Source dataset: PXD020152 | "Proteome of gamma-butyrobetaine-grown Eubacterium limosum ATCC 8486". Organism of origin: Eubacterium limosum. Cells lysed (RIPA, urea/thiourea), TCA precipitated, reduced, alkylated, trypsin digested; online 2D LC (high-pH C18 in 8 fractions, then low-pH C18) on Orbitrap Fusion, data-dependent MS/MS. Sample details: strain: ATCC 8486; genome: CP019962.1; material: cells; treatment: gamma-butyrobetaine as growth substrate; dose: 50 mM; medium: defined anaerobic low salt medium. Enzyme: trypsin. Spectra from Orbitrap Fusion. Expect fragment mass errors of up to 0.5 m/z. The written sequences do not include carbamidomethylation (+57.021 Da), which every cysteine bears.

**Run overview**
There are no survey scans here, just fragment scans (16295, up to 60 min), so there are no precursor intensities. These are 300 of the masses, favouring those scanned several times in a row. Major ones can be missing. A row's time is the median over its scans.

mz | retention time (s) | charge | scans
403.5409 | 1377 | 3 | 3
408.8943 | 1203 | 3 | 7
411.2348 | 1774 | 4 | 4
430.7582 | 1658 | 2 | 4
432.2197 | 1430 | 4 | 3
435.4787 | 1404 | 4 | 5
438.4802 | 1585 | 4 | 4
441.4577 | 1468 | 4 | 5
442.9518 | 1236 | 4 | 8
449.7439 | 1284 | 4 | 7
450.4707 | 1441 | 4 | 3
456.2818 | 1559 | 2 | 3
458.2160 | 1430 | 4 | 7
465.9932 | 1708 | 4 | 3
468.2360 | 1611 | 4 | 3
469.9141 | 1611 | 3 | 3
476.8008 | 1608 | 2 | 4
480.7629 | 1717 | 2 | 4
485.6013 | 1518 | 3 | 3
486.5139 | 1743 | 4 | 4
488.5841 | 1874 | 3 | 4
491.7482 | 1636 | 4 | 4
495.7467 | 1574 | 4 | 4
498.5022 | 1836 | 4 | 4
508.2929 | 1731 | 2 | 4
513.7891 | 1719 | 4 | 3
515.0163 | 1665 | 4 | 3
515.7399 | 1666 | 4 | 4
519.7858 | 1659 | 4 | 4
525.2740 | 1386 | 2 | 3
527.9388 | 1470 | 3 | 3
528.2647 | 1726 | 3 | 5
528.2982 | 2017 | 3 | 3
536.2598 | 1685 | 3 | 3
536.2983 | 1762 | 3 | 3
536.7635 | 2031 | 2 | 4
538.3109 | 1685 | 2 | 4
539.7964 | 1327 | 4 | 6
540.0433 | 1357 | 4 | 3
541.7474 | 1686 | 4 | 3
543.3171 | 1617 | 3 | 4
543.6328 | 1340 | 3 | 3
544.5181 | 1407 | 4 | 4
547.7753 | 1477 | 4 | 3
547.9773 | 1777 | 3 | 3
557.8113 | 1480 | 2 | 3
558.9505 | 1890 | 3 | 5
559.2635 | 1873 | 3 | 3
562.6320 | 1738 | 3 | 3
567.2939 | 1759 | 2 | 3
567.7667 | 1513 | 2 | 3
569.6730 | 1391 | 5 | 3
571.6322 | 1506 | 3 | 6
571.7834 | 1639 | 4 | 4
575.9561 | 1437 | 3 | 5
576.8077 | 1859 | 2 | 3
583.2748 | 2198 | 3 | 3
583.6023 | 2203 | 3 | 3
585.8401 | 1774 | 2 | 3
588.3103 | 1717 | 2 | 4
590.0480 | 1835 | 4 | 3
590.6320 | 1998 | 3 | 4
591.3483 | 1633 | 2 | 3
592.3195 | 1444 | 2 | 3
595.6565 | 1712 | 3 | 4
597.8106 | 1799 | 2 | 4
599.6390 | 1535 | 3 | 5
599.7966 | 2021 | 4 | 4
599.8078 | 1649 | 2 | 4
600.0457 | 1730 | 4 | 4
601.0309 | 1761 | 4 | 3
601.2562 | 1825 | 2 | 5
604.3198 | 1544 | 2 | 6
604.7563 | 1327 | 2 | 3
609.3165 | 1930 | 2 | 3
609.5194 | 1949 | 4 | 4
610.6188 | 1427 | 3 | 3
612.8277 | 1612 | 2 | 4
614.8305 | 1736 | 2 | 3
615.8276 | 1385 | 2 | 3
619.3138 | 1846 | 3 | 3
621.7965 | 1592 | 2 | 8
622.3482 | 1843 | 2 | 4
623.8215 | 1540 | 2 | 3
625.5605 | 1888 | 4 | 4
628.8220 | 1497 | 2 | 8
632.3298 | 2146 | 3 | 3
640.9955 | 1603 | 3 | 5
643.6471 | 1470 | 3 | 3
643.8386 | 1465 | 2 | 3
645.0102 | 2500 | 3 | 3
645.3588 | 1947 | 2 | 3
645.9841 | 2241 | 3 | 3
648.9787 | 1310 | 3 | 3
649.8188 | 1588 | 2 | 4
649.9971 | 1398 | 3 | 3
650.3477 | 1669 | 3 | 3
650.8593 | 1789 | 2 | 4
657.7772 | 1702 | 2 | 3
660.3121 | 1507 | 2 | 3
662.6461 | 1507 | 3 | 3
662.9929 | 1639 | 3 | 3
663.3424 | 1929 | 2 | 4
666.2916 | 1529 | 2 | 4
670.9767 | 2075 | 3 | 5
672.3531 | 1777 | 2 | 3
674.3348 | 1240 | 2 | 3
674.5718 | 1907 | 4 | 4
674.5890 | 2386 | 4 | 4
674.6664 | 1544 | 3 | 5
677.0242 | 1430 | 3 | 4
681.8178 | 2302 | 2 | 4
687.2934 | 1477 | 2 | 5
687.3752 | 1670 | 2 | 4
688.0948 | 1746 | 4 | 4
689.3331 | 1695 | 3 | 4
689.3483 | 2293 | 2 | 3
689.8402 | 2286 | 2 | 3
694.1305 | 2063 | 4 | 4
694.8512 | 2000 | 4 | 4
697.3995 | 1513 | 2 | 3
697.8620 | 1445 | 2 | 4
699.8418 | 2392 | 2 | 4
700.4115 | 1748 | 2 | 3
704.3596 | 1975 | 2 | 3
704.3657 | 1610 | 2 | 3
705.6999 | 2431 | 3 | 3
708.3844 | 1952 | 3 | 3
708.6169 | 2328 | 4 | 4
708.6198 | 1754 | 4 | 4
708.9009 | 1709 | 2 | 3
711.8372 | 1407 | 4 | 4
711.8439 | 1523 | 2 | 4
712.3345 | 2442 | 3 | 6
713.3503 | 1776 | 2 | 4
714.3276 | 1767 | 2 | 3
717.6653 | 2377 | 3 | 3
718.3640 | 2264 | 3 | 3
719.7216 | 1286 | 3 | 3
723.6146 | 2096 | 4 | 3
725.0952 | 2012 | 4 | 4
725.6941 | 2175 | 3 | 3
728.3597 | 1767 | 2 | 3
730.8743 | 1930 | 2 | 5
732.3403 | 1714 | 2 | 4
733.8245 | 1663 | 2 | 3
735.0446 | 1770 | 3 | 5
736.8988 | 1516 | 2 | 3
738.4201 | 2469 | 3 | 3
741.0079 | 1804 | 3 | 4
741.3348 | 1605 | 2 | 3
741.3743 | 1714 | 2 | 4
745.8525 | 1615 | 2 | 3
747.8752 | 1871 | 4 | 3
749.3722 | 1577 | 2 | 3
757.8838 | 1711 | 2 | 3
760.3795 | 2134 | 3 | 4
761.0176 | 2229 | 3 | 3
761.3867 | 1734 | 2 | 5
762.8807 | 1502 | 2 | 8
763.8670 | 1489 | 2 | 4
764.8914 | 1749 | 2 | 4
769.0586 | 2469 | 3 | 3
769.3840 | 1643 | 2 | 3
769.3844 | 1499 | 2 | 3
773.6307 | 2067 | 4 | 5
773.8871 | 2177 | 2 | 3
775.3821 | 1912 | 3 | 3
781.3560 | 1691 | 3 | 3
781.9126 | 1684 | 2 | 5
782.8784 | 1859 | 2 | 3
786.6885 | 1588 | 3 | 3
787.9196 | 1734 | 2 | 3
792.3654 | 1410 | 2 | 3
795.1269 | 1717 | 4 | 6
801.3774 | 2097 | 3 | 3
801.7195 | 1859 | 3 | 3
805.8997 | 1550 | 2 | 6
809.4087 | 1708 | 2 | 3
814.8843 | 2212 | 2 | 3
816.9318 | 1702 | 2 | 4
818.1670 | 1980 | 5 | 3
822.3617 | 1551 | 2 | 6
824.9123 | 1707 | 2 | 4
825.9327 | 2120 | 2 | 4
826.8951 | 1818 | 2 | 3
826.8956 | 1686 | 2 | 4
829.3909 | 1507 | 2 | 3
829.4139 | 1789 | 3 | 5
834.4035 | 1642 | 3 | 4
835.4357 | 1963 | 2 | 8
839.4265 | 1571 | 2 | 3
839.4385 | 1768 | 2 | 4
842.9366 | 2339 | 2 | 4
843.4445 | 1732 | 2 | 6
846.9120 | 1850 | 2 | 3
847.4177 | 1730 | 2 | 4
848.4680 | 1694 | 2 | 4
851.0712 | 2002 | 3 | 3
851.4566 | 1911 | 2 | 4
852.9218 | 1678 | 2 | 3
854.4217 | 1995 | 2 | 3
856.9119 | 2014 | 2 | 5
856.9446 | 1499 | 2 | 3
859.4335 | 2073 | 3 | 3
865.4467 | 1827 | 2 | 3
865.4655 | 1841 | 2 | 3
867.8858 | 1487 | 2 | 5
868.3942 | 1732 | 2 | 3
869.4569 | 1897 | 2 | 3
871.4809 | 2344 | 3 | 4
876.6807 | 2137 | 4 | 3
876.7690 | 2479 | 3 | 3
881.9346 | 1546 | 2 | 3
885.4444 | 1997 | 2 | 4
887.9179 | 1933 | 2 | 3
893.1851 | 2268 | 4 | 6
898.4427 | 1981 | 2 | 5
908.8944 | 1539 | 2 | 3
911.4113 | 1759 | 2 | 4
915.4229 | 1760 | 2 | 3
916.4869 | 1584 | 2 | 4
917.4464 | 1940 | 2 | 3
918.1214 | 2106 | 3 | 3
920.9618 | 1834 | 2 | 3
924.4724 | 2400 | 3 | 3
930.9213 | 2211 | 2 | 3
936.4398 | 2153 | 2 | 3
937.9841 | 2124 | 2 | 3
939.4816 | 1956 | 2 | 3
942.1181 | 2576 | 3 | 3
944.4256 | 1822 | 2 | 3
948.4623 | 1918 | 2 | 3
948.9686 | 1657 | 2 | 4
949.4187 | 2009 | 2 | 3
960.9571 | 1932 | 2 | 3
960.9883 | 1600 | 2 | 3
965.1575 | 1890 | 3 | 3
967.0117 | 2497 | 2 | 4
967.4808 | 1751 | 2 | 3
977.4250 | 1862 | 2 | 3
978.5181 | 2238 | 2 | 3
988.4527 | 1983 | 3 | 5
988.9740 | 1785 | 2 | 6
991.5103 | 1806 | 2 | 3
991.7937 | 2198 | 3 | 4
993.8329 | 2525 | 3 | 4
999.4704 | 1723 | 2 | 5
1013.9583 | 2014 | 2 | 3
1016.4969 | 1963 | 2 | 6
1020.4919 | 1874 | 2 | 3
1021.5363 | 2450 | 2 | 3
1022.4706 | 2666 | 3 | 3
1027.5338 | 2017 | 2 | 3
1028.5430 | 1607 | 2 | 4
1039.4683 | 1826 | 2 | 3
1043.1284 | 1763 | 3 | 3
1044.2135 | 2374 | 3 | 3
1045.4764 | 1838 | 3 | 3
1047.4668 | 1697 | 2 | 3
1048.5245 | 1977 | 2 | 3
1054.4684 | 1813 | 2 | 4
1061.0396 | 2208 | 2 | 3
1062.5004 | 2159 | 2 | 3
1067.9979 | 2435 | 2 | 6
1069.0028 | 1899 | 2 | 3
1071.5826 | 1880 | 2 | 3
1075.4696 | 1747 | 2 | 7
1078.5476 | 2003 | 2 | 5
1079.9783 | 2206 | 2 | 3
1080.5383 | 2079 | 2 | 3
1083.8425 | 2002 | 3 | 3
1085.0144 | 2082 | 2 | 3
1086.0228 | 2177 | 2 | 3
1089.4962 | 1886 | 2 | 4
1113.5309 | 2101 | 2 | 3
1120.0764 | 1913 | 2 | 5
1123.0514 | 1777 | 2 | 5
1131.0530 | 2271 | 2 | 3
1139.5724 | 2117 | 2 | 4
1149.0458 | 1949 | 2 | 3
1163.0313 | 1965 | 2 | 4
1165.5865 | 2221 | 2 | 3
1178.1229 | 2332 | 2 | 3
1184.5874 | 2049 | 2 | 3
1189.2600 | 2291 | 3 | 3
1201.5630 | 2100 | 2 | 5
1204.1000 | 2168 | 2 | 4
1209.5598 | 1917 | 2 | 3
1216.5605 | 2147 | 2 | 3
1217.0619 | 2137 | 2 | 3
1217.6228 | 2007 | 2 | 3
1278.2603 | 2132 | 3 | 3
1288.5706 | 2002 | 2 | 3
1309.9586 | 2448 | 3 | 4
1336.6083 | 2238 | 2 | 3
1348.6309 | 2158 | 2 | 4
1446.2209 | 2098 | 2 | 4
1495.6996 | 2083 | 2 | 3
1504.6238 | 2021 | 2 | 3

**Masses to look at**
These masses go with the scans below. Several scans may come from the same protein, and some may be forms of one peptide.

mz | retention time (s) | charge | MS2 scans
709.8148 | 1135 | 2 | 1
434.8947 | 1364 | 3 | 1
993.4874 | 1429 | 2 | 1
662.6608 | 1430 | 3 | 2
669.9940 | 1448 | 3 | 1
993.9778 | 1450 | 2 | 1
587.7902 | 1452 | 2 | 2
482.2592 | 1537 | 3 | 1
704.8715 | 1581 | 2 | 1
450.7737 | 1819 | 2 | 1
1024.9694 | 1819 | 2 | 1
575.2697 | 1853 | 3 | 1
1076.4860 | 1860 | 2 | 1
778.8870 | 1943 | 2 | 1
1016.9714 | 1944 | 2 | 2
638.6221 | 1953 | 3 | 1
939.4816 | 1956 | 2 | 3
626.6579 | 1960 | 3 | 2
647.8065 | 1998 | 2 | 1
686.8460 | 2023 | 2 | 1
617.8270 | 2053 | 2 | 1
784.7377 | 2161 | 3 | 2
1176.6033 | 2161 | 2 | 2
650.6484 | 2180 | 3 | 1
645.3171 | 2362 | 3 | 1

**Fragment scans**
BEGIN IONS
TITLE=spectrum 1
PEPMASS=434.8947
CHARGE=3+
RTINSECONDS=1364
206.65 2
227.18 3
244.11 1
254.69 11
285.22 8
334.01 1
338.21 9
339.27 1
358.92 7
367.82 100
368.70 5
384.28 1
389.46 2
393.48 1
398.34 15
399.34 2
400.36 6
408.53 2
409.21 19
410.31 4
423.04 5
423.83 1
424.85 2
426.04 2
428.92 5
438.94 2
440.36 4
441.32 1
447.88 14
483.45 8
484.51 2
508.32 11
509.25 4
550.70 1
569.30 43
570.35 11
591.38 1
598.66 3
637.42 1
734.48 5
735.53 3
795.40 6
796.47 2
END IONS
Assignment: KDPVEPEVAYR
Match confidence: confident
Protein: Glutamate decarboxylase (B2M23_12555, A0AAC9W3Q0)
Annotation: 338.21 y2, 409.21 y3, 508.32 y4, 254.69 y4^2, 734.48 y6, 367.82 y6^2, 440.36 b4, 569.30 b5, 285.22 b5^2, 795.40 b7, 398.34 b7^2, 447.88 b8^2, 483.45 b9^2, 227.18 b2-NH3, 428.92 precursor-H2O^3, 410.31 y3 isotope, 441.32 b4 isotope, 509.25 y4 isotope, 570.35 b5 isotope, 735.53 y6 isotope, 796.47 b7 isotope

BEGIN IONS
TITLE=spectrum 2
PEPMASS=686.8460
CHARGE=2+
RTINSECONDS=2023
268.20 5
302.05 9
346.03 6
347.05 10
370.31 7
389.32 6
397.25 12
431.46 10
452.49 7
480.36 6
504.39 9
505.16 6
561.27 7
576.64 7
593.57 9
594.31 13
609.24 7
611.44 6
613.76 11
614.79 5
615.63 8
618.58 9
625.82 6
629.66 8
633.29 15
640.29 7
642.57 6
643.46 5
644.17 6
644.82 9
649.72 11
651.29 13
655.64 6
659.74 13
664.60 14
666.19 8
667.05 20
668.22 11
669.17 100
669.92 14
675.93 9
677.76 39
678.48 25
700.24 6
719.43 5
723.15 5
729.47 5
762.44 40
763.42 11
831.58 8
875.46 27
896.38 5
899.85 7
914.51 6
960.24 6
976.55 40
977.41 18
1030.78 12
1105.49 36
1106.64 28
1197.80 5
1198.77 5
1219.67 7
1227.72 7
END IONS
Assignment: GPIETLEEDLEK
Match confidence: confident
Protein: HdeD family acid-resistance protein (PTZ04_14280, A0ABT5UR32)
Annotation: 389.32 y3, 504.39 y4, 633.29 y5, 762.44 y6, 875.46 y7, 976.55 y8, 1105.49 y9, 268.20 b3, 397.25 b4, 611.44 b6, 480.36 b5-H2O, 677.76 precursor-H2O^2, 763.42 y6 isotope, 977.41 y8 isotope, 1106.64 y9 isotope

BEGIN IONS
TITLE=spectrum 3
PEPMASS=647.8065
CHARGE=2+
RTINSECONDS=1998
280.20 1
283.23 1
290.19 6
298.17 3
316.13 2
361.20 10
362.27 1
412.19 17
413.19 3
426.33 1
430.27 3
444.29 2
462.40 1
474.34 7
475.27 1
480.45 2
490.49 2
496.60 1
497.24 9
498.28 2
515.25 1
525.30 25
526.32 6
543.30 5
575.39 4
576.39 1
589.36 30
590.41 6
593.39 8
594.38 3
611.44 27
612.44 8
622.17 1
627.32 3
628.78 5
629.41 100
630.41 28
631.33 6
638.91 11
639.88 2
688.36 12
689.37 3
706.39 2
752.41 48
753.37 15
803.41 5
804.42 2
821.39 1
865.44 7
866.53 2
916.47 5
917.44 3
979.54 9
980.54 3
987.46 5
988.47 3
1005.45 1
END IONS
Assignment: EWNLYDLADR
Match confidence: confident
Protein: Glutamate decarboxylase (B2M23_12555, A0AAC9W3Q0)
Annotation: 290.19 y2, 361.20 y3, 474.34 y4, 589.36 y5, 752.41 y6, 865.44 y7, 979.54 y8, 430.27 b3, 543.30 b4, 706.39 b5, 821.39 b6, 298.17 b2-H2O, 412.19 b3-H2O, 525.30 b4-H2O, 688.36 b5-H2O, 803.41 b6-H2O, 916.47 b7-H2O, 987.46 b8-H2O, 638.91 precursor-H2O^2, 362.27 y3 isotope, 475.27 y4 isotope, 590.41 y5 isotope, 753.37 y6 isotope, 866.53 y7 isotope, 980.54 y8 isotope

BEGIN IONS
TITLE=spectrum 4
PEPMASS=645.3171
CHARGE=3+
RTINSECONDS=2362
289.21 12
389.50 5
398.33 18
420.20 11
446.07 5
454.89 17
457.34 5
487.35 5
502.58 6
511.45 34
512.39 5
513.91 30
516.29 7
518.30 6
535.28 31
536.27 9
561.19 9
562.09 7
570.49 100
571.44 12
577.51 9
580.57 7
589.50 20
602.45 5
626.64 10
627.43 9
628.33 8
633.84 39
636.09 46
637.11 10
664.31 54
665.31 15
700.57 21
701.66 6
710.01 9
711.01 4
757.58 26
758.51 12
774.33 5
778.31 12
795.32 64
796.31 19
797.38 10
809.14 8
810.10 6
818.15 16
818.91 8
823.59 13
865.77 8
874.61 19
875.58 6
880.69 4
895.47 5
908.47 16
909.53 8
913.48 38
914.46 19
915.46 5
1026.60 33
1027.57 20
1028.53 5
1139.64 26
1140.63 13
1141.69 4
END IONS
Assignment: ADLSEQLGVLLMEDMNR
Match confidence: confident
Protein: Glutamate decarboxylase (B2M23_12555, A0AAC9W3Q0)
Annotation: 289.21 y2, 420.20 y3, 535.28 y4, 664.31 y5, 795.32 y6, 398.33 y6^2, 908.47 y7, 454.89 y7^2, 511.45 y8^2, 589.50 y10^2, 710.01 y12^2, 774.33 y13^2, 818.15 y14^2, 874.61 y15^2, 516.29 b5, 913.48 b9, 457.34 b9^2, 1026.60 b10, 513.91 b10^2, 1139.64 b11, 570.49 b11^2, 636.09 b12^2, 700.57 b13^2, 823.59 b15^2, 880.69 b16^2, 518.30 y4-NH3, 778.31 y6-NH3, 809.14 y14-H2O^2, 895.47 b9-H2O, 561.19 y9^2 or b11-H2O^2, 536.27 y4 isotope, 665.31 y5 isotope, 796.31 y6 isotope, 909.53 y7 isotope, 914.46 b9 isotope, 1027.57 b10 isotope, 1140.63 b11 isotope

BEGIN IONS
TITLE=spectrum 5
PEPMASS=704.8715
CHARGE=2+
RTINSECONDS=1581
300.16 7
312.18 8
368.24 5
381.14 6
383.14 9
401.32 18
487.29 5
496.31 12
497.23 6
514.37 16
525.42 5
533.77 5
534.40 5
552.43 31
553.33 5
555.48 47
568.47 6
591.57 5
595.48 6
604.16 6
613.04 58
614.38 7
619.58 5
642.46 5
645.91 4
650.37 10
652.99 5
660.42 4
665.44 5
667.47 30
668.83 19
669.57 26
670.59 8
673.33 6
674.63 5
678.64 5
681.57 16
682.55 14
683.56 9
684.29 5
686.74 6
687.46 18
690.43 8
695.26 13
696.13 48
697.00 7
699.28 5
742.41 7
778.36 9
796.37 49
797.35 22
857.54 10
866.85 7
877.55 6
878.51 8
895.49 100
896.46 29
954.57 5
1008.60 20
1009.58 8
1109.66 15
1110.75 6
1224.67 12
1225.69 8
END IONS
Assignment: ALDTLVEDYNKK
Match confidence: confident
Protein: Glutamate decarboxylase (B2M23_12555, A0AAC9W3Q0)
Annotation: 552.43 y4, 667.47 y5, 796.37 y6, 895.49 y7, 1008.60 y8, 1109.66 y9, 555.48 y9^2, 1224.67 y10, 613.04 y10^2, 669.57 y11^2, 300.16 b3, 401.32 b4, 514.37 b5, 742.41 b7, 857.54 b8, 534.40 y4-H2O, 650.37 y5-NH3, 778.36 y6-H2O, 877.55 y7-H2O, 878.51 y7-NH3, 383.14 b4-H2O, 496.31 b5-H2O, 595.48 b6-H2O, 696.13 precursor-H2O^2, 553.33 y4 isotope, 797.35 y6 isotope, 896.46 y7 isotope, 1009.58 y8 isotope, 1110.75 y9 isotope, 1225.69 y10 isotope

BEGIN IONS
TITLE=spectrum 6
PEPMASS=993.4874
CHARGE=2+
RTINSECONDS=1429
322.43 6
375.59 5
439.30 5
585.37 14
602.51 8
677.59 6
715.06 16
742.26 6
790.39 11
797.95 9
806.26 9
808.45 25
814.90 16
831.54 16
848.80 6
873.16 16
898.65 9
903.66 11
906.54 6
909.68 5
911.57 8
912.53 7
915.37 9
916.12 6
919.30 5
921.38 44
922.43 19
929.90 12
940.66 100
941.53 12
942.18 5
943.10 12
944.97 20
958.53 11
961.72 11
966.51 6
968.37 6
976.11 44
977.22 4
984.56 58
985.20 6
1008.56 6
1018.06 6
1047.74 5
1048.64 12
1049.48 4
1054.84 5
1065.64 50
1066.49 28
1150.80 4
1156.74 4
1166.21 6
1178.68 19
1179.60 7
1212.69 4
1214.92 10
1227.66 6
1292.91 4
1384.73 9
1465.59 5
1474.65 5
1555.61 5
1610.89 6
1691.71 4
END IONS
Assignment: ELDEAHILPHGGDQVNNK
Match confidence: confident
Protein: Glutamate decarboxylase (B2M23_12555, A0AAC9W3Q0)
Annotation: 602.51 y5, 831.54 y8, 968.37 y9, 1065.64 y10, 1178.68 y11, 715.06 y13^2, 814.90 y15^2, 808.45 b7, 921.38 b8, 1212.69 b11, 1384.73 b13, 585.37 y5-NH3, 1047.74 y10-H2O, 1048.64 y10-NH3, 1610.89 y15-H2O, 790.39 b7-H2O, 903.66 b8-H2O, 806.26 y15-H2O^2 or b15^2, 984.56 precursor-H2O^2, 922.43 b8 isotope, 1049.48 y10-NH3 isotope, 1066.49 y10 isotope, 1179.60 y11 isotope

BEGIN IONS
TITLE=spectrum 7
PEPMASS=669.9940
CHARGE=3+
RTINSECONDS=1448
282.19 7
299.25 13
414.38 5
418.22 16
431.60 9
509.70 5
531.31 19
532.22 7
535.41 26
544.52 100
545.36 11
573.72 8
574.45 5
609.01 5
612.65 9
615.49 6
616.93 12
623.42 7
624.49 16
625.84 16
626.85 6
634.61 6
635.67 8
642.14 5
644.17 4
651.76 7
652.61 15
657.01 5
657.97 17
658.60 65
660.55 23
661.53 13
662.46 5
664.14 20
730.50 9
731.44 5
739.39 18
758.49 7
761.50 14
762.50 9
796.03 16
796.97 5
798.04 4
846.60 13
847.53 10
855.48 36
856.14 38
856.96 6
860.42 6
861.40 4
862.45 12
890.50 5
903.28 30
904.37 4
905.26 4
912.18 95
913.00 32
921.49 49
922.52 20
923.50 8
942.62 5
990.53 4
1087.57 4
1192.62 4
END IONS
Assignment: NAIDKSEYPQTTELENR
Match confidence: confident
Protein: Glutamate decarboxylase (B2M23_12555, A0AAC9W3Q0)
Annotation: 418.22 y3, 531.31 y4, 660.55 y5, 761.50 y6, 862.45 y7, 990.53 y8, 1087.57 y9, 544.52 y9^2, 625.84 y10^2, 855.48 y14^2, 912.18 y15^2, 299.25 b3, 414.38 b4, 758.49 b7, 921.49 b8, 509.70 b9^2, 624.49 b11^2, 739.39 b13^2, 796.03 b14^2, 860.42 b15^2, 535.41 y9-H2O^2, 616.93 y10-H2O^2, 846.60 y14-H2O^2, 282.19 b3-NH3, 615.49 b11-H2O^2, 730.50 b13-H2O^2 or a7, 664.14 precursor-H2O^3, 532.22 y4 isotope, 661.53 y5 isotope, 922.52 b8 isotope

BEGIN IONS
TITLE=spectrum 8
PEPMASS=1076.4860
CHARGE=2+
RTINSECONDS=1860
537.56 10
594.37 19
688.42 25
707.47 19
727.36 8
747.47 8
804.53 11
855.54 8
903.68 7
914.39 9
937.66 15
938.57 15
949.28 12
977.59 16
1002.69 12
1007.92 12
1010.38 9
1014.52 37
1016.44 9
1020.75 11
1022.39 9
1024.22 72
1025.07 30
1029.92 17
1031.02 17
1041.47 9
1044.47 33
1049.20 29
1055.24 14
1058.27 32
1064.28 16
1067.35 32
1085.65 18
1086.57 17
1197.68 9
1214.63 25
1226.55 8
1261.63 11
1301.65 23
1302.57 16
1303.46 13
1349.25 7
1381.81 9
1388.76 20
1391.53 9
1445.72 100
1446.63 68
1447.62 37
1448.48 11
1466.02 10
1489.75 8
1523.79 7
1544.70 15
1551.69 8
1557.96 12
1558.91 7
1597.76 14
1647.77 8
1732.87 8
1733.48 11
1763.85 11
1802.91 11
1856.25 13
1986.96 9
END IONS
Assignment: FLGTSTVGSSEACM[Oxidation]LGGMAMK selected as M+1
Match confidence: confident
Protein: Glutamate decarboxylase (B2M23_12555, A0AAC9W3Q0)
Annotation: 594.37 y6, 707.47 y7, 1014.52 y9, 1085.65 y10, 1214.63 y11, 1301.65 y12, 1388.76 y13, 1445.72 y14, 1544.70 y15, 1732.87 y17, 1002.69 y20^2, 937.66 b10, 1802.91 b18, 1197.68 y11-NH3, 688.42 b7-H2O, 1986.96 b20-H2O or y20-NH3, 1067.35 precursor-H2O^2, 1302.57 y12 isotope, 1446.63 y14 isotope

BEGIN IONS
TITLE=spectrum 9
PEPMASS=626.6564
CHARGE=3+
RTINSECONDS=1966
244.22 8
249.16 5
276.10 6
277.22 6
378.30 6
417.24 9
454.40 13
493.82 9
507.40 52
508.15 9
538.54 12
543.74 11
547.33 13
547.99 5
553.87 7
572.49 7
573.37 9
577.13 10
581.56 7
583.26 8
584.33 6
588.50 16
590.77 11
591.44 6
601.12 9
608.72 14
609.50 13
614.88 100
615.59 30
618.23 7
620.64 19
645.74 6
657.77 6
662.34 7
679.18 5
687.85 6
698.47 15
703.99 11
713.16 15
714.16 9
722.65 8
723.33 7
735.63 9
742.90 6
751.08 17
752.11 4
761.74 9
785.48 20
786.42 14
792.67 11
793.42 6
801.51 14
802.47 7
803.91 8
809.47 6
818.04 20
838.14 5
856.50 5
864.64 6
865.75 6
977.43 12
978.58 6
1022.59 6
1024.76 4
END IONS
Assignment: YLTPIFGTEASDEPLPK
Match confidence: confident
Protein: Glutamate decarboxylase (B2M23_12555, A0AAC9W3Q0)
Annotation: 244.22 y2, 454.40 y4, 698.47 y6, 785.48 y7, 856.50 y8, 543.74 y10^2, 572.49 y11^2, 751.08 y14^2, 801.51 y15^2, 378.30 b3, 588.50 b5, 735.63 b6, 1022.59 b9, 547.33 b10^2, 590.77 b11^2, 713.16 b13^2, 761.74 b14^2, 818.04 b15^2, 538.54 b10-H2O^2, 703.99 b13-H2O^2, 249.16 a2, 792.67 y15-H2O^2 or b7

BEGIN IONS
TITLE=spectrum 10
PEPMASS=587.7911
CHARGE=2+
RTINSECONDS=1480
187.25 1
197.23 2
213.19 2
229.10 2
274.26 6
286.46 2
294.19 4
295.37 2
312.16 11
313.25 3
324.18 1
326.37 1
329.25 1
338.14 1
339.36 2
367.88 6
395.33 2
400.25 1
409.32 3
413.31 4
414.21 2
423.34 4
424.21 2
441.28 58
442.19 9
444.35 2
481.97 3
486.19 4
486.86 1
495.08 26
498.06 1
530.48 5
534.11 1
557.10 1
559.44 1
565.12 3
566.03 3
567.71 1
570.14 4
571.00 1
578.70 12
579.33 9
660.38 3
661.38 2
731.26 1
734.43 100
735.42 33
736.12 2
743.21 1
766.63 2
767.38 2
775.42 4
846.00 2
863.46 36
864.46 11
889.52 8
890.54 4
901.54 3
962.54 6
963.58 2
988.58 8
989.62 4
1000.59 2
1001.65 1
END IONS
Compared with scan 1, this peptide measures about 128.09 Da lighter. Shared peaks include scan 1's y3, y6 and y6^2. Shifted by that mass: that scan's b4 to 312.16 (b3 here), b5 to 441.28 (b4 here).
Assignment: DPVEPEVAYR
Match confidence: confident
Protein: Glutamate decarboxylase (B2M23_12555, A0AAC9W3Q0)
Annotation: 409.32 y3, 734.43 y6, 367.88 y6^2, 863.46 y7, 962.54 y8, 481.97 y8^2, 530.48 y9^2, 213.19 b2, 312.16 b3, 441.28 b4, 294.19 b3-H2O, 413.31 a4, 578.70 precursor-H2O^2, 442.19 b4 isotope, 735.42 y6 isotope, 864.46 y7 isotope, 963.58 y8 isotope

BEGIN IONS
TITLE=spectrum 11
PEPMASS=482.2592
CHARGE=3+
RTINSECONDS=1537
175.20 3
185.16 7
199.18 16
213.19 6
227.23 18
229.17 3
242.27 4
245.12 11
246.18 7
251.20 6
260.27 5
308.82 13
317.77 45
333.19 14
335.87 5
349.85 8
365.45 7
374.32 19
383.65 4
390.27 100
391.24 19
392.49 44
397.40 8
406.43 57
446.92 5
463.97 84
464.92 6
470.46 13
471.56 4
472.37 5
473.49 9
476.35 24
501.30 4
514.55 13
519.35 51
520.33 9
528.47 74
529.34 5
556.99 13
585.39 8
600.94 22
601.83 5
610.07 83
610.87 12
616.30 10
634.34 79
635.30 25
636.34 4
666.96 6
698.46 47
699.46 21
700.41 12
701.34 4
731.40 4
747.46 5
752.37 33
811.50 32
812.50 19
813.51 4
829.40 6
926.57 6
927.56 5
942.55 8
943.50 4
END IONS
Assignment: LIKDDLLDEGSAR
Match confidence: confident
Protein: Glutamate decarboxylase (B2M23_12555, A0AAC9W3Q0)
Annotation: 175.20 y1, 333.19 y3, 390.27 y4, 519.35 y5, 260.27 y5^2, 634.34 y6, 317.77 y6^2, 747.46 y7, 374.32 y7^2, 610.07 y11^2, 227.23 b2, 470.46 b4, 585.39 b5, 698.46 b6, 349.85 b6^2, 811.50 b7, 406.43 b7^2, 926.57 b8, 463.97 b8^2, 528.47 b9^2, 556.99 b10^2, 229.17 y2-NH3, 501.30 y5-H2O, 616.30 y6-H2O, 308.82 y6-H2O^2, 199.18 a2, 476.35 precursor-H2O^3, 391.24 y4 isotope, 471.56 b4 isotope, 520.33 y5 isotope, 635.30 y6 isotope, 699.46 b6 isotope, 812.50 b7 isotope

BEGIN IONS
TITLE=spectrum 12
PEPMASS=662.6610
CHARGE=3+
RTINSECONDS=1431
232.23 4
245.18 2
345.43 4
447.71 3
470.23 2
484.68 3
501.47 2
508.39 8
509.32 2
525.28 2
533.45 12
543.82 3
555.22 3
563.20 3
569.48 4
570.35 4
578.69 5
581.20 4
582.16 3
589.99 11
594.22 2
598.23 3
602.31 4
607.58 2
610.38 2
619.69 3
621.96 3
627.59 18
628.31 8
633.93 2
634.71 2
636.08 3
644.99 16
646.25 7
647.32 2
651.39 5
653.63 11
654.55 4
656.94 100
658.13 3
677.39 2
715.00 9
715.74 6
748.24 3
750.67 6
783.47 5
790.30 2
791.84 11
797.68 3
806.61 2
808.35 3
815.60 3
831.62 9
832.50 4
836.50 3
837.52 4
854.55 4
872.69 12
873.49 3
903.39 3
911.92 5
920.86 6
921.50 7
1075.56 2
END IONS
The same neutral mass as scan 6, in a different charge state and at about the same time. Shared peaks include that scan's b7, b8, y5, y8 and y13^2.
Assignment: ELDEAHILPHGGDQVNNK
Match confidence: confident
Protein: Glutamate decarboxylase (B2M23_12555, A0AAC9W3Q0)
Annotation: 602.31 y5, 831.62 y8, 533.45 y10^2, 589.99 y11^2, 715.00 y13^2, 872.69 y16^2, 808.35 b7, 921.50 b8, 656.94 precursor-H2O^3, 832.50 y8 isotope

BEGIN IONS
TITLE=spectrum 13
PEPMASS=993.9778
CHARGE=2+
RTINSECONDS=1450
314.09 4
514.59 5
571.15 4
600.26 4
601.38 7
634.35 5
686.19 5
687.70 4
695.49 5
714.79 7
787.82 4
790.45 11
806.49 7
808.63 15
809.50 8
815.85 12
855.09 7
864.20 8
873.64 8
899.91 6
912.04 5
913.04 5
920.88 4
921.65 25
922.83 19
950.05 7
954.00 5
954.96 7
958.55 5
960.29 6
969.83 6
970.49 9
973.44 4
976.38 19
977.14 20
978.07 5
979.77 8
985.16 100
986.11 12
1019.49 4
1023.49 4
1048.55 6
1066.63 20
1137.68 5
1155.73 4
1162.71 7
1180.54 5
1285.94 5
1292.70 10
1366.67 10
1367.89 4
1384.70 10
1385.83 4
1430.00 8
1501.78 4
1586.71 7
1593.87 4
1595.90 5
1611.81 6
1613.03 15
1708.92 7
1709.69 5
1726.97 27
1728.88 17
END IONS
Compared with scan 6, this peptide measures about 0.98 Da heavier. The peaks in common include that scan's b7, b8 and b13.
Assignment: ELDEAHILPHGGDQVN[Deamidated]NK
Match confidence: probable
Next best: ELDEAHILPHGGDQVNN[Deamidated]K [unlikely]
The doubt is over which residue is modified.
Protein: Glutamate decarboxylase (B2M23_12555, A0AAC9W3Q0)
Annotation (top candidate): 1066.63 y10, 1292.70 y12, 1430.00 y13, 815.85 y15^2, 695.49 b6, 808.63 b7, 921.65 b8, 1155.73 b10, 1384.70 b13, 1726.97 b16, 1048.55 y10-H2O, 1162.71 y11-NH3, 1613.03 y15-NH3, 790.45 b7-H2O, 1137.68 b10-H2O, 1366.67 b13-H2O, 1593.87 b15-H2O, 1708.92 b16-H2O, 864.20 b16^2 or y16-H2O^2, 985.16 precursor-H2O^2, 809.50 b7 isotope, 922.83 b8 isotope, 1385.83 b13 isotope

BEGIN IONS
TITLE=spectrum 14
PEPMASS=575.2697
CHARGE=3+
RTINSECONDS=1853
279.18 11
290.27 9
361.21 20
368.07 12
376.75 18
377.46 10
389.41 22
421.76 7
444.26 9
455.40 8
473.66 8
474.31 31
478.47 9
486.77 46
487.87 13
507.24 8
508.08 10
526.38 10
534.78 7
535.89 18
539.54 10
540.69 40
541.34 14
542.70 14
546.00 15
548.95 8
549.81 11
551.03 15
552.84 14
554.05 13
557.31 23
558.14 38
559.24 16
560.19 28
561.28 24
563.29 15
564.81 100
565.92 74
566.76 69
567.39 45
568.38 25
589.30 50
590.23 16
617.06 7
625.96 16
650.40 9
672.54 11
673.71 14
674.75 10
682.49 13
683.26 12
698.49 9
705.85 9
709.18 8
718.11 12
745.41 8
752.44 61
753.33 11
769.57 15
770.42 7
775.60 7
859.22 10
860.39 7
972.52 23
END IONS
Against scan 3, the neutral mass is about 429.19 Da heavier. The peaks in common include scan 3's y2, y3, y4, y5 and y6. Moved by the same mass: scan 3's b4 to 972.52 (b8 here).
Assignment: DAN[Deamidated]KEWNLYDLADR
Match confidence: probable
Next best: DANKEWN[Deamidated]LYDLADR [unlikely]
The doubt is over which residue is modified.
Protein: Glutamate decarboxylase (B2M23_12555, A0AAC9W3Q0)
Annotation (top candidate): 290.27 y2, 361.21 y3, 474.31 y4, 589.30 y5, 752.44 y6, 376.75 y6^2, 769.57 y12^2, 745.41 b6, 972.52 b8, 486.77 b8^2, 625.96 b10^2, 682.49 b11^2, 718.11 b12^2, 775.60 b13^2, 590.23 y5 isotope, 753.33 y6 isotope

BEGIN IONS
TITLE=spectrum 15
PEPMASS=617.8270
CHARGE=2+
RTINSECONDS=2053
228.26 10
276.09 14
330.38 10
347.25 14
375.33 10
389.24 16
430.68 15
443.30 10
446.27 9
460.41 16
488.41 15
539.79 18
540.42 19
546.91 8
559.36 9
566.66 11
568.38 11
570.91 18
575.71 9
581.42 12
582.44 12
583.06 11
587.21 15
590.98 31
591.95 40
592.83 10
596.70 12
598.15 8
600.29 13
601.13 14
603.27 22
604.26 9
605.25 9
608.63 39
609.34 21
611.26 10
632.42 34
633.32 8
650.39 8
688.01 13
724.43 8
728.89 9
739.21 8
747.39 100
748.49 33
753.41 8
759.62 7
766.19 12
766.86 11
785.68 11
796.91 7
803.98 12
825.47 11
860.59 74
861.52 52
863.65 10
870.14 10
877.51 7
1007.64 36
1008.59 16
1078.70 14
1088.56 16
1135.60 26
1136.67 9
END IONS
Assignment: VGAFLDWGLEK
Match confidence: confident
Protein: RNA-binding protein (B2M23_10100, A0AAC9QU67)
Annotation: 276.09 y2, 389.24 y3, 446.27 y4, 632.42 y5, 747.39 y6, 860.59 y7, 1007.64 y8, 1078.70 y9, 539.79 y9^2, 1135.60 y10, 568.38 y10^2, 228.26 b3, 375.33 b4, 488.41 b5, 603.27 b6, 1088.56 b10, 347.25 a4, 608.63 precursor-H2O^2, 604.26 b6 isotope, 633.32 y5 isotope, 748.49 y6 isotope, 861.52 y7 isotope, 1008.59 y8 isotope, 1136.67 y10 isotope

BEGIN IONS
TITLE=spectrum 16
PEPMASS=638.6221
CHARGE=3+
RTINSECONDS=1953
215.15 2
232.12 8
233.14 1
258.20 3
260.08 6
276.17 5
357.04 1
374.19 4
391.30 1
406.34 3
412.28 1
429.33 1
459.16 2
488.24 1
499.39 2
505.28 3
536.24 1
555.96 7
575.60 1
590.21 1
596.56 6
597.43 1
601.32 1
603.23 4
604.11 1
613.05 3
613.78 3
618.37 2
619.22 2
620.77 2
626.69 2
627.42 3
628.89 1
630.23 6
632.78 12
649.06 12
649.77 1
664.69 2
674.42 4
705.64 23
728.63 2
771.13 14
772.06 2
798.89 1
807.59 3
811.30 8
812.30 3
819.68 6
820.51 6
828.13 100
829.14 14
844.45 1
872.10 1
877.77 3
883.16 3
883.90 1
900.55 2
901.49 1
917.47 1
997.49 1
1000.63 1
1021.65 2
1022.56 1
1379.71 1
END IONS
Assignment: CVNMIADLWHAPDDEK
Match confidence: confident
Protein: Glutamate decarboxylase (B2M23_12555, A0AAC9W3Q0)
Annotation: 276.17 y2, 603.23 y5, 674.42 y6, 811.30 y7, 406.34 y7^2, 997.49 y8, 499.39 y8^2, 555.96 y9^2, 649.06 y11^2, 705.64 y12^2, 771.13 y13^2, 828.13 y14^2, 260.08 b2, 505.28 b4, 618.37 b5, 917.47 b8, 620.77 b10^2, 258.20 y2-H2O, 232.12 a2, 632.78 precursor-H2O^3, 604.11 y5 isotope, 812.30 y7 isotope

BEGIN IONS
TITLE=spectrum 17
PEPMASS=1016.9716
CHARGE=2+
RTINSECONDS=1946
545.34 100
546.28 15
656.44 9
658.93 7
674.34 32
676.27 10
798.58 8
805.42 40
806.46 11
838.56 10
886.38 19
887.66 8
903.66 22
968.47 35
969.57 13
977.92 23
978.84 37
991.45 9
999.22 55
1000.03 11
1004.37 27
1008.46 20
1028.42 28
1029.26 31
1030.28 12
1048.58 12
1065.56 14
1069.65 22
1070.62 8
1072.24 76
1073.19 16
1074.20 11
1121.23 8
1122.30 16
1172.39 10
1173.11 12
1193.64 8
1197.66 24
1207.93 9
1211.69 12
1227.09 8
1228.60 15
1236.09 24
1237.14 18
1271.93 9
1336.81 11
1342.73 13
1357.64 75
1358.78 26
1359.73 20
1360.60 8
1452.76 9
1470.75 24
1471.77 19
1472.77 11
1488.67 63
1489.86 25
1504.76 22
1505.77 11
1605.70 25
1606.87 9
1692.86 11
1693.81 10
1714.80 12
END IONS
Assignment: LNLSTFCQTYMEPEATK
Match confidence: confident
Protein: Glutamate decarboxylase (B2M23_12555, A0AAC9W3Q0)
Annotation: 545.34 y5, 674.34 y6, 805.42 y7, 968.47 y8, 1069.65 y9, 1197.66 y10, 1357.64 y11, 1504.76 y12, 1605.70 y13, 1692.86 y14, 903.66 y15^2, 676.27 b6, 1065.56 b9, 1228.60 b10, 1488.67 b12, 1714.80 b14, 656.44 y6-H2O, 1048.58 b9-NH3, 1470.75 b12-H2O, 546.28 y5 isotope, 806.46 y7 isotope, 969.57 y8 isotope, 1070.62 y9 isotope, 1358.78 y11 isotope, 1471.77 b12-H2O isotope, 1489.86 b12 isotope, 1505.77 y12 isotope, 1606.87 y13 isotope, 1693.81 y14 isotope

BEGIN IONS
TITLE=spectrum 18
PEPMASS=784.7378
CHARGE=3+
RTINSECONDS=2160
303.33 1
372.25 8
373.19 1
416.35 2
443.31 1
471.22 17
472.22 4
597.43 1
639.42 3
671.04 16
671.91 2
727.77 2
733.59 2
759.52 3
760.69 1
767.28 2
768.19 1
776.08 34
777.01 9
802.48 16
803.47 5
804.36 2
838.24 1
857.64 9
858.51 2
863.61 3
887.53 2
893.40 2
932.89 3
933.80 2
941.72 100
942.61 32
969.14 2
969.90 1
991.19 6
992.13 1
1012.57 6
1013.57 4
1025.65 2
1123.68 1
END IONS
Assignment: GWQVPAYPLPENLQDDIIQR
Match confidence: confident
Protein: Glutamate decarboxylase (B2M23_12555, A0AAC9W3Q0)
Annotation: 759.52 y6, 671.04 y11^2, 776.08 y13^2, 857.64 y14^2, 941.72 y16^2, 991.19 y17^2, 372.25 b3, 471.22 b4, 639.42 b6, 802.48 b7, 1012.57 b9, 969.14 b17^2, 1025.65 b18^2, 373.19 b3 isotope, 472.22 b4 isotope, 760.69 y6 isotope, 803.47 b7 isotope, 1013.57 b9 isotope

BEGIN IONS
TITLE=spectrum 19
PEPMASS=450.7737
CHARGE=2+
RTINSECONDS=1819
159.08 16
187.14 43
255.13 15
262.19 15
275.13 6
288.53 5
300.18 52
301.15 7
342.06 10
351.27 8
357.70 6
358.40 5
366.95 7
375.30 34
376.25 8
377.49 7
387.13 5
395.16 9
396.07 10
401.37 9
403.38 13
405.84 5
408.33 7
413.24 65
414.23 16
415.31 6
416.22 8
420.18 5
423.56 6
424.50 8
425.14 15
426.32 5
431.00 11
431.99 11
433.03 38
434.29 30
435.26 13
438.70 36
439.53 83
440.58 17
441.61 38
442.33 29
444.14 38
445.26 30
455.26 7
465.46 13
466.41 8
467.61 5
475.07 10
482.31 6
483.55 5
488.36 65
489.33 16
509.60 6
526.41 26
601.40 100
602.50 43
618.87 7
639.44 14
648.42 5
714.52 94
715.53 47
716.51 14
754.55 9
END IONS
Assignment: DALLILDK
Match confidence: confident
Protein: RNA-binding protein (B2M23_10100, A0AAC9QU67)
Annotation: 262.19 y2, 375.30 y3, 488.36 y4, 601.40 y5, 714.52 y6, 187.14 b2, 300.18 b3, 413.24 b4, 526.41 b5, 639.44 b6, 754.55 b7, 159.08 a2, 441.61 precursor-H2O^2, 376.25 y3 isotope, 414.23 b4 isotope, 489.33 y4 isotope, 602.50 y5 isotope, 715.53 y6 isotope

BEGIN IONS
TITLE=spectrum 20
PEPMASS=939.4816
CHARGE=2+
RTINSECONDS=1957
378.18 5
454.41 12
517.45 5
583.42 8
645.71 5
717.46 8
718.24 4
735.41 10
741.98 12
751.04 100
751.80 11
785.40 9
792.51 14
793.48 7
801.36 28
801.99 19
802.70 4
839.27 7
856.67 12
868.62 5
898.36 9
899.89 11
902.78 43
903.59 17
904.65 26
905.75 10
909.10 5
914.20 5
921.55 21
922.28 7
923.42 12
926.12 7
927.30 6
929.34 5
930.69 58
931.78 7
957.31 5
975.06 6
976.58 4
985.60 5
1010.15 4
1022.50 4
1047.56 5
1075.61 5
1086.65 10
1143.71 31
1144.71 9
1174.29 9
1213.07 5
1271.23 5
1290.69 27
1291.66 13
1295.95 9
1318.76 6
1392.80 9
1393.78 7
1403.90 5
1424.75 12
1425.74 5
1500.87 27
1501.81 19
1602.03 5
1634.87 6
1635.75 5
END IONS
Same neutral mass as scan 9, at another charge and at about the same time. The peaks in common include scan 9's b3, b6, b9, y4, y7, y8, y14^2 and y15^2.
Assignment: YLTPIFGTEASDEPLPK
Match confidence: confident
Protein: Glutamate decarboxylase (B2M23_12555, A0AAC9W3Q0)
Annotation: 454.41 y4, 583.42 y5, 785.40 y7, 856.67 y8, 985.60 y9, 1086.65 y10, 1143.71 y11, 1290.69 y12, 1403.90 y13, 1500.87 y14, 751.04 y14^2, 1602.03 y15, 801.36 y15^2, 378.18 b3, 735.41 b6, 792.51 b7, 1022.50 b9, 1424.75 b13, 1634.87 b15, 741.98 y14-H2O^2, 717.46 b6-H2O, 1075.61 b10-H2O, 930.69 precursor-H2O^2, 793.48 b7 isotope, 1144.71 y11 isotope, 1291.66 y12 isotope, 1425.74 b13 isotope, 1501.81 y14 isotope, 1635.75 b15 isotope

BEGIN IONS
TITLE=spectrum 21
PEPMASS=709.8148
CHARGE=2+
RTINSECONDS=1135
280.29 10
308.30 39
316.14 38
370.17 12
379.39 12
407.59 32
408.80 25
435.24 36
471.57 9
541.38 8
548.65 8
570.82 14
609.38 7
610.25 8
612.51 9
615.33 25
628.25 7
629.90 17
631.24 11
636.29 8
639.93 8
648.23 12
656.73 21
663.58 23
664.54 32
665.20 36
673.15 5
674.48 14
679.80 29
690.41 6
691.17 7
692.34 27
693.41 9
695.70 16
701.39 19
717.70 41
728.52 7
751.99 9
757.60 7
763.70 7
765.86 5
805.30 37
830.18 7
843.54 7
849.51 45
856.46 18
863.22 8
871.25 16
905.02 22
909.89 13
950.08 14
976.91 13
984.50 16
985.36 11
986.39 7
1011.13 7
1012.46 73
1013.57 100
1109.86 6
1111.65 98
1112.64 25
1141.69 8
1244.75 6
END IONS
Assignment: FCVYWDIEMR
Match confidence: confident
Protein: Glutamate decarboxylase (B2M23_12555, A0AAC9W3Q0)
Annotation: 435.24 y3, 663.58 y5, 849.51 y6, 1012.46 y7, 1111.65 y8, 636.29 y9^2, 308.30 b2, 871.25 b6, 984.50 b7, 1244.75 b9, 280.29 a2, 379.39 a3, 728.52 a5, 843.54 a6, 985.36 b7 isotope, 1112.64 y8 isotope

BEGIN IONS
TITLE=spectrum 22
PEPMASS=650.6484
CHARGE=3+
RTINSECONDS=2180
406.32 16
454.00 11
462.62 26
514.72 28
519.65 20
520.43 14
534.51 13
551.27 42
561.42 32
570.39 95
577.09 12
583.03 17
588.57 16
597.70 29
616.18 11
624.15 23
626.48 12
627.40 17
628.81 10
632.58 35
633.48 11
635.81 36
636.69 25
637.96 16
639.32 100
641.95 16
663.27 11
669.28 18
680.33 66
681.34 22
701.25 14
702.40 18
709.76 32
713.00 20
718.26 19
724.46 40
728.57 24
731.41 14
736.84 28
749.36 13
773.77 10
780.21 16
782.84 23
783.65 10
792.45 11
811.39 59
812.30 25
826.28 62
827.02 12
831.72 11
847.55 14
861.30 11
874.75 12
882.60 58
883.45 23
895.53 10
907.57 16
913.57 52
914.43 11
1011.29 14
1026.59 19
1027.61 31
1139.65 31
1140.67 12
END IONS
Against scan 4, this peptide measures about 15.99 Da heavier. The peaks in common include that scan's b9, b10, b11, b11^2 and b12^2. Shifted by that mass, divided by the ion's charge: scan 4's b15^2 to 831.72, y4 to 551.27, y5 to 680.33, y6 to 811.39, y6^2 to 406.32.
Assignment: ADLSEQLGVLLMEDM[Oxidation]NR
Match confidence: confident
Protein: Glutamate decarboxylase (B2M23_12555, A0AAC9W3Q0)
Annotation: 551.27 y4, 680.33 y5, 811.39 y6, 406.32 y6^2, 718.26 y12^2, 826.28 y14^2, 882.60 y15^2, 913.57 b9, 1026.59 b10, 1139.65 b11, 570.39 b11^2, 635.81 b12^2, 831.72 b15^2, 663.27 y5-NH3, 895.53 b9-H2O, 561.42 b11-H2O^2, 681.34 y5 isotope, 812.30 y6 isotope, 914.43 b9 isotope, 1140.67 b11 isotope

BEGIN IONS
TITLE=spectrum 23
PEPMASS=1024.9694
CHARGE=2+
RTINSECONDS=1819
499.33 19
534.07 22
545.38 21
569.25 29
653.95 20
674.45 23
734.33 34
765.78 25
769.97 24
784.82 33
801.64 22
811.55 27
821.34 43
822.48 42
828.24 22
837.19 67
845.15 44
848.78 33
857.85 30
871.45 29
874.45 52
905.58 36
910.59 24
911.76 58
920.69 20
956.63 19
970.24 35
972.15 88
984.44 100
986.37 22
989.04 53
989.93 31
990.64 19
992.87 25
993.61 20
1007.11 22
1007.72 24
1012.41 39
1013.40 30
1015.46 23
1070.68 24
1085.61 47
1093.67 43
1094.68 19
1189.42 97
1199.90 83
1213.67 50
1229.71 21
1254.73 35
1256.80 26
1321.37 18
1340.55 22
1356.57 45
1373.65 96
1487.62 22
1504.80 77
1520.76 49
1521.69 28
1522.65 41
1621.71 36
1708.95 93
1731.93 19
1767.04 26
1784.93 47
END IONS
Relative to scan 17, this peptide measures about 16.00 Da heavier. Shared peaks include scan 17's y5 and y6. Moved by the same mass: scan 17's b12 to 1504.80, y7 to 821.34, y8 to 984.44, y9 to 1085.61, y10 to 1213.67.
Assignment: LNLSTFCQTYM[Oxidation]EPEATK
Match confidence: confident
Protein: Glutamate decarboxylase (B2M23_12555, A0AAC9W3Q0)
Annotation: 545.38 y5, 674.45 y6, 821.34 y7, 984.44 y8, 1085.61 y9, 1213.67 y10, 1373.65 y11, 1520.76 y12, 1621.71 y13, 811.55 y13^2, 1708.95 y14, 911.76 y15^2, 1504.80 b12, 1487.62 b12-NH3, 1521.69 y12 isotope

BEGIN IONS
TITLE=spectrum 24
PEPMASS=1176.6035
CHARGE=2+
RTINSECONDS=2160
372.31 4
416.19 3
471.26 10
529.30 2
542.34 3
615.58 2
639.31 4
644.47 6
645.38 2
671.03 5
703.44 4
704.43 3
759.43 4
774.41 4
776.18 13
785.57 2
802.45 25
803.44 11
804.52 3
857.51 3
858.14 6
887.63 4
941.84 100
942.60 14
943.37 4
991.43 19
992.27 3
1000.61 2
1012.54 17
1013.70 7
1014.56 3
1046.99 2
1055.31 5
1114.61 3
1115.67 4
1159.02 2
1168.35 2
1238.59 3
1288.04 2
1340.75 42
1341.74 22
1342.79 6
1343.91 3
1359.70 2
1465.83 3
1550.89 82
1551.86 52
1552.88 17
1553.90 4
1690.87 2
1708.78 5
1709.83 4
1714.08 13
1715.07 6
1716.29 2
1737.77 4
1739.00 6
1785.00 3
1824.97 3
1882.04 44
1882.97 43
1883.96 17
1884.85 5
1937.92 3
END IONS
Same neutral mass as scan 18, at another charge and at about the same time. Shared peaks include that scan's b7, b9, y6, y11^2, y13^2, y14^2, y16^2 and y17^2.
Assignment: GWQVPAYPLPENLQDDIIQR
Match confidence: confident
Protein: Glutamate decarboxylase (B2M23_12555, A0AAC9W3Q0)
Annotation: 416.19 y3, 529.30 y4, 644.47 y5, 759.43 y6, 887.63 y7, 1000.61 y8, 1114.61 y9, 1340.75 y11, 671.03 y11^2, 1550.89 y13, 776.18 y13^2, 1714.08 y14, 857.51 y14^2, 1785.00 y15, 1882.04 y16, 941.84 y16^2, 991.43 y17^2, 1055.31 y18^2, 372.31 b3, 471.26 b4, 639.31 b6, 802.45 b7, 1012.54 b9, 1238.59 b11, 1465.83 b13, 1708.78 b15, 785.57 b7-NH3, 1690.87 b15-H2O, 774.41 a7, 645.38 y5 isotope, 803.44 b7 isotope, 1013.70 b9 isotope, 1341.74 y11 isotope, 1551.86 y13 isotope, 1709.83 b15 isotope, 1715.07 y14 isotope, 1882.97 y16 isotope

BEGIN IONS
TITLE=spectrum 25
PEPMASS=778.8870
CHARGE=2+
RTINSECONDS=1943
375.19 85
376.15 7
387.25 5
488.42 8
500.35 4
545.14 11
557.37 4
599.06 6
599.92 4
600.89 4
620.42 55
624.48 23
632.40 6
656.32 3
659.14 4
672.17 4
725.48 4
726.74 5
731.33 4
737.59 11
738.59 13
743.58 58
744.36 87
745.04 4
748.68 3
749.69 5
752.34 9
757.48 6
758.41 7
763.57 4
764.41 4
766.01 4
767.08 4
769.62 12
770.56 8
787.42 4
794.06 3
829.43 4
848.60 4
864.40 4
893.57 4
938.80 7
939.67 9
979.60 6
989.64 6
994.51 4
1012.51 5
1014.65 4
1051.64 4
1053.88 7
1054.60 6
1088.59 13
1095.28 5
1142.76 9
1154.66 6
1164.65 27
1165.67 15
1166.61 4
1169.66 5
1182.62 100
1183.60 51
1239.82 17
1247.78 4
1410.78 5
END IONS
Assignment: ADEVYFTVSGIPMK
Match confidence: confident
Protein: Adenosylcobinamide kinase (B2M23_11605, A0AAC9W3J9)
Annotation: 375.19 y3, 488.42 y4, 545.14 y5, 632.40 y6, 731.33 y7, 979.60 y9, 1142.76 y10, 743.58 y13^2, 725.48 b6, 1012.51 b9, 1182.62 b11, 1410.78 b13, 994.51 b9-H2O, 1051.64 b10-H2O, 1164.65 b11-H2O, 387.25 a4, 1154.66 a11, 376.15 y3 isotope, 1165.67 b11-H2O isotope, 1183.60 b11 isotope

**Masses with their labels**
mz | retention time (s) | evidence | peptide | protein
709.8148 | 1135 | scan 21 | FCVYWDIEMR | Glutamate decarboxylase (A0AAC9W3Q0)
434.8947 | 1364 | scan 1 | KDPVEPEVAYR | Glutamate decarboxylase (A0AAC9W3Q0)
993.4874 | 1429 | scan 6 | ELDEAHILPHGGDQVNNK | Glutamate decarboxylase (A0AAC9W3Q0)
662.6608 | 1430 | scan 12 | ELDEAHILPHGGDQVNNK | Glutamate decarboxylase (A0AAC9W3Q0)
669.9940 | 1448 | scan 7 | NAIDKSEYPQTTELENR | Glutamate decarboxylase (A0AAC9W3Q0)
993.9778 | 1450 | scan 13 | ELDEAHILPHGGDQVN[Deamidated]NK (site uncertain) | Glutamate decarboxylase (A0AAC9W3Q0)
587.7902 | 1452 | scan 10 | DPVEPEVAYR | Glutamate decarboxylase (A0AAC9W3Q0)
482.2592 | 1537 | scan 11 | LIKDDLLDEGSAR | Glutamate decarboxylase (A0AAC9W3Q0)
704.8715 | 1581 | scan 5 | ALDTLVEDYNKK | Glutamate decarboxylase (A0AAC9W3Q0)
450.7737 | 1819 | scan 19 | DALLILDK | RNA-binding protein (A0AAC9QU67)
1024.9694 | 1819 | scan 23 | LNLSTFCQTYM[Oxidation]EPEATK | Glutamate decarboxylase (A0AAC9W3Q0)
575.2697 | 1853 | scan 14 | DAN[Deamidated]KEWNLYDLADR (site uncertain) | Glutamate decarboxylase (A0AAC9W3Q0)
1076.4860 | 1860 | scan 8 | FLGTSTVGSSEACM[Oxidation]LGGMAMK selected as M+1 | Glutamate decarboxylase (A0AAC9W3Q0)
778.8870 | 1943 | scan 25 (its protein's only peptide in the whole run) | ADEVYFTVSGIPMK | Adenosylcobinamide kinase (A0AAC9W3J9) (rests on one peptide)
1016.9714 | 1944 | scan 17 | LNLSTFCQTYMEPEATK | Glutamate decarboxylase (A0AAC9W3Q0)
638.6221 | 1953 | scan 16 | CVNMIADLWHAPDDEK | Glutamate decarboxylase (A0AAC9W3Q0)
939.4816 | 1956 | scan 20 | YLTPIFGTEASDEPLPK | Glutamate decarboxylase (A0AAC9W3Q0)
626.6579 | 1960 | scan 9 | YLTPIFGTEASDEPLPK | Glutamate decarboxylase (A0AAC9W3Q0)
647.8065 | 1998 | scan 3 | EWNLYDLADR | Glutamate decarboxylase (A0AAC9W3Q0)
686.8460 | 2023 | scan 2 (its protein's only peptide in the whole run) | GPIETLEEDLEK | HdeD family acid-resistance protein (A0ABT5UR32) (rests on one peptide)
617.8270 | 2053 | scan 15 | VGAFLDWGLEK | RNA-binding protein (A0AAC9QU67)
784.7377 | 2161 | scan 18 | GWQVPAYPLPENLQDDIIQR | Glutamate decarboxylase (A0AAC9W3Q0)
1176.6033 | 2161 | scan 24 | GWQVPAYPLPENLQDDIIQR | Glutamate decarboxylase (A0AAC9W3Q0)
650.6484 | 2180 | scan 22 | ADLSEQLGVLLMEDM[Oxidation]NR | Glutamate decarboxylase (A0AAC9W3Q0)
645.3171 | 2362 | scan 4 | ADLSEQLGVLLMEDMNR | Glutamate decarboxylase (A0AAC9W3Q0)

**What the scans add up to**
- Scans 1, 3, 4, 5, 6, 7, 8, 9, 10, 11, 12, 13, 14, 16, 17, 18, 20, 21, 22, 23 and 24: 15 peptides of Glutamate decarboxylase (B2M23_12555, A0AAC9W3Q0). These scans cover residues 15-31, 36-76, 85-138, 172-181, 225-236, 386-399, 404-423, 428-444 and 448-465 of its 472 residues.
- Scans 15 and 19: 2 peptides of RNA-binding protein (B2M23_10100, A0AAC9QU67). These scans cover residues 89-99 and 220-227 of its 282 residues.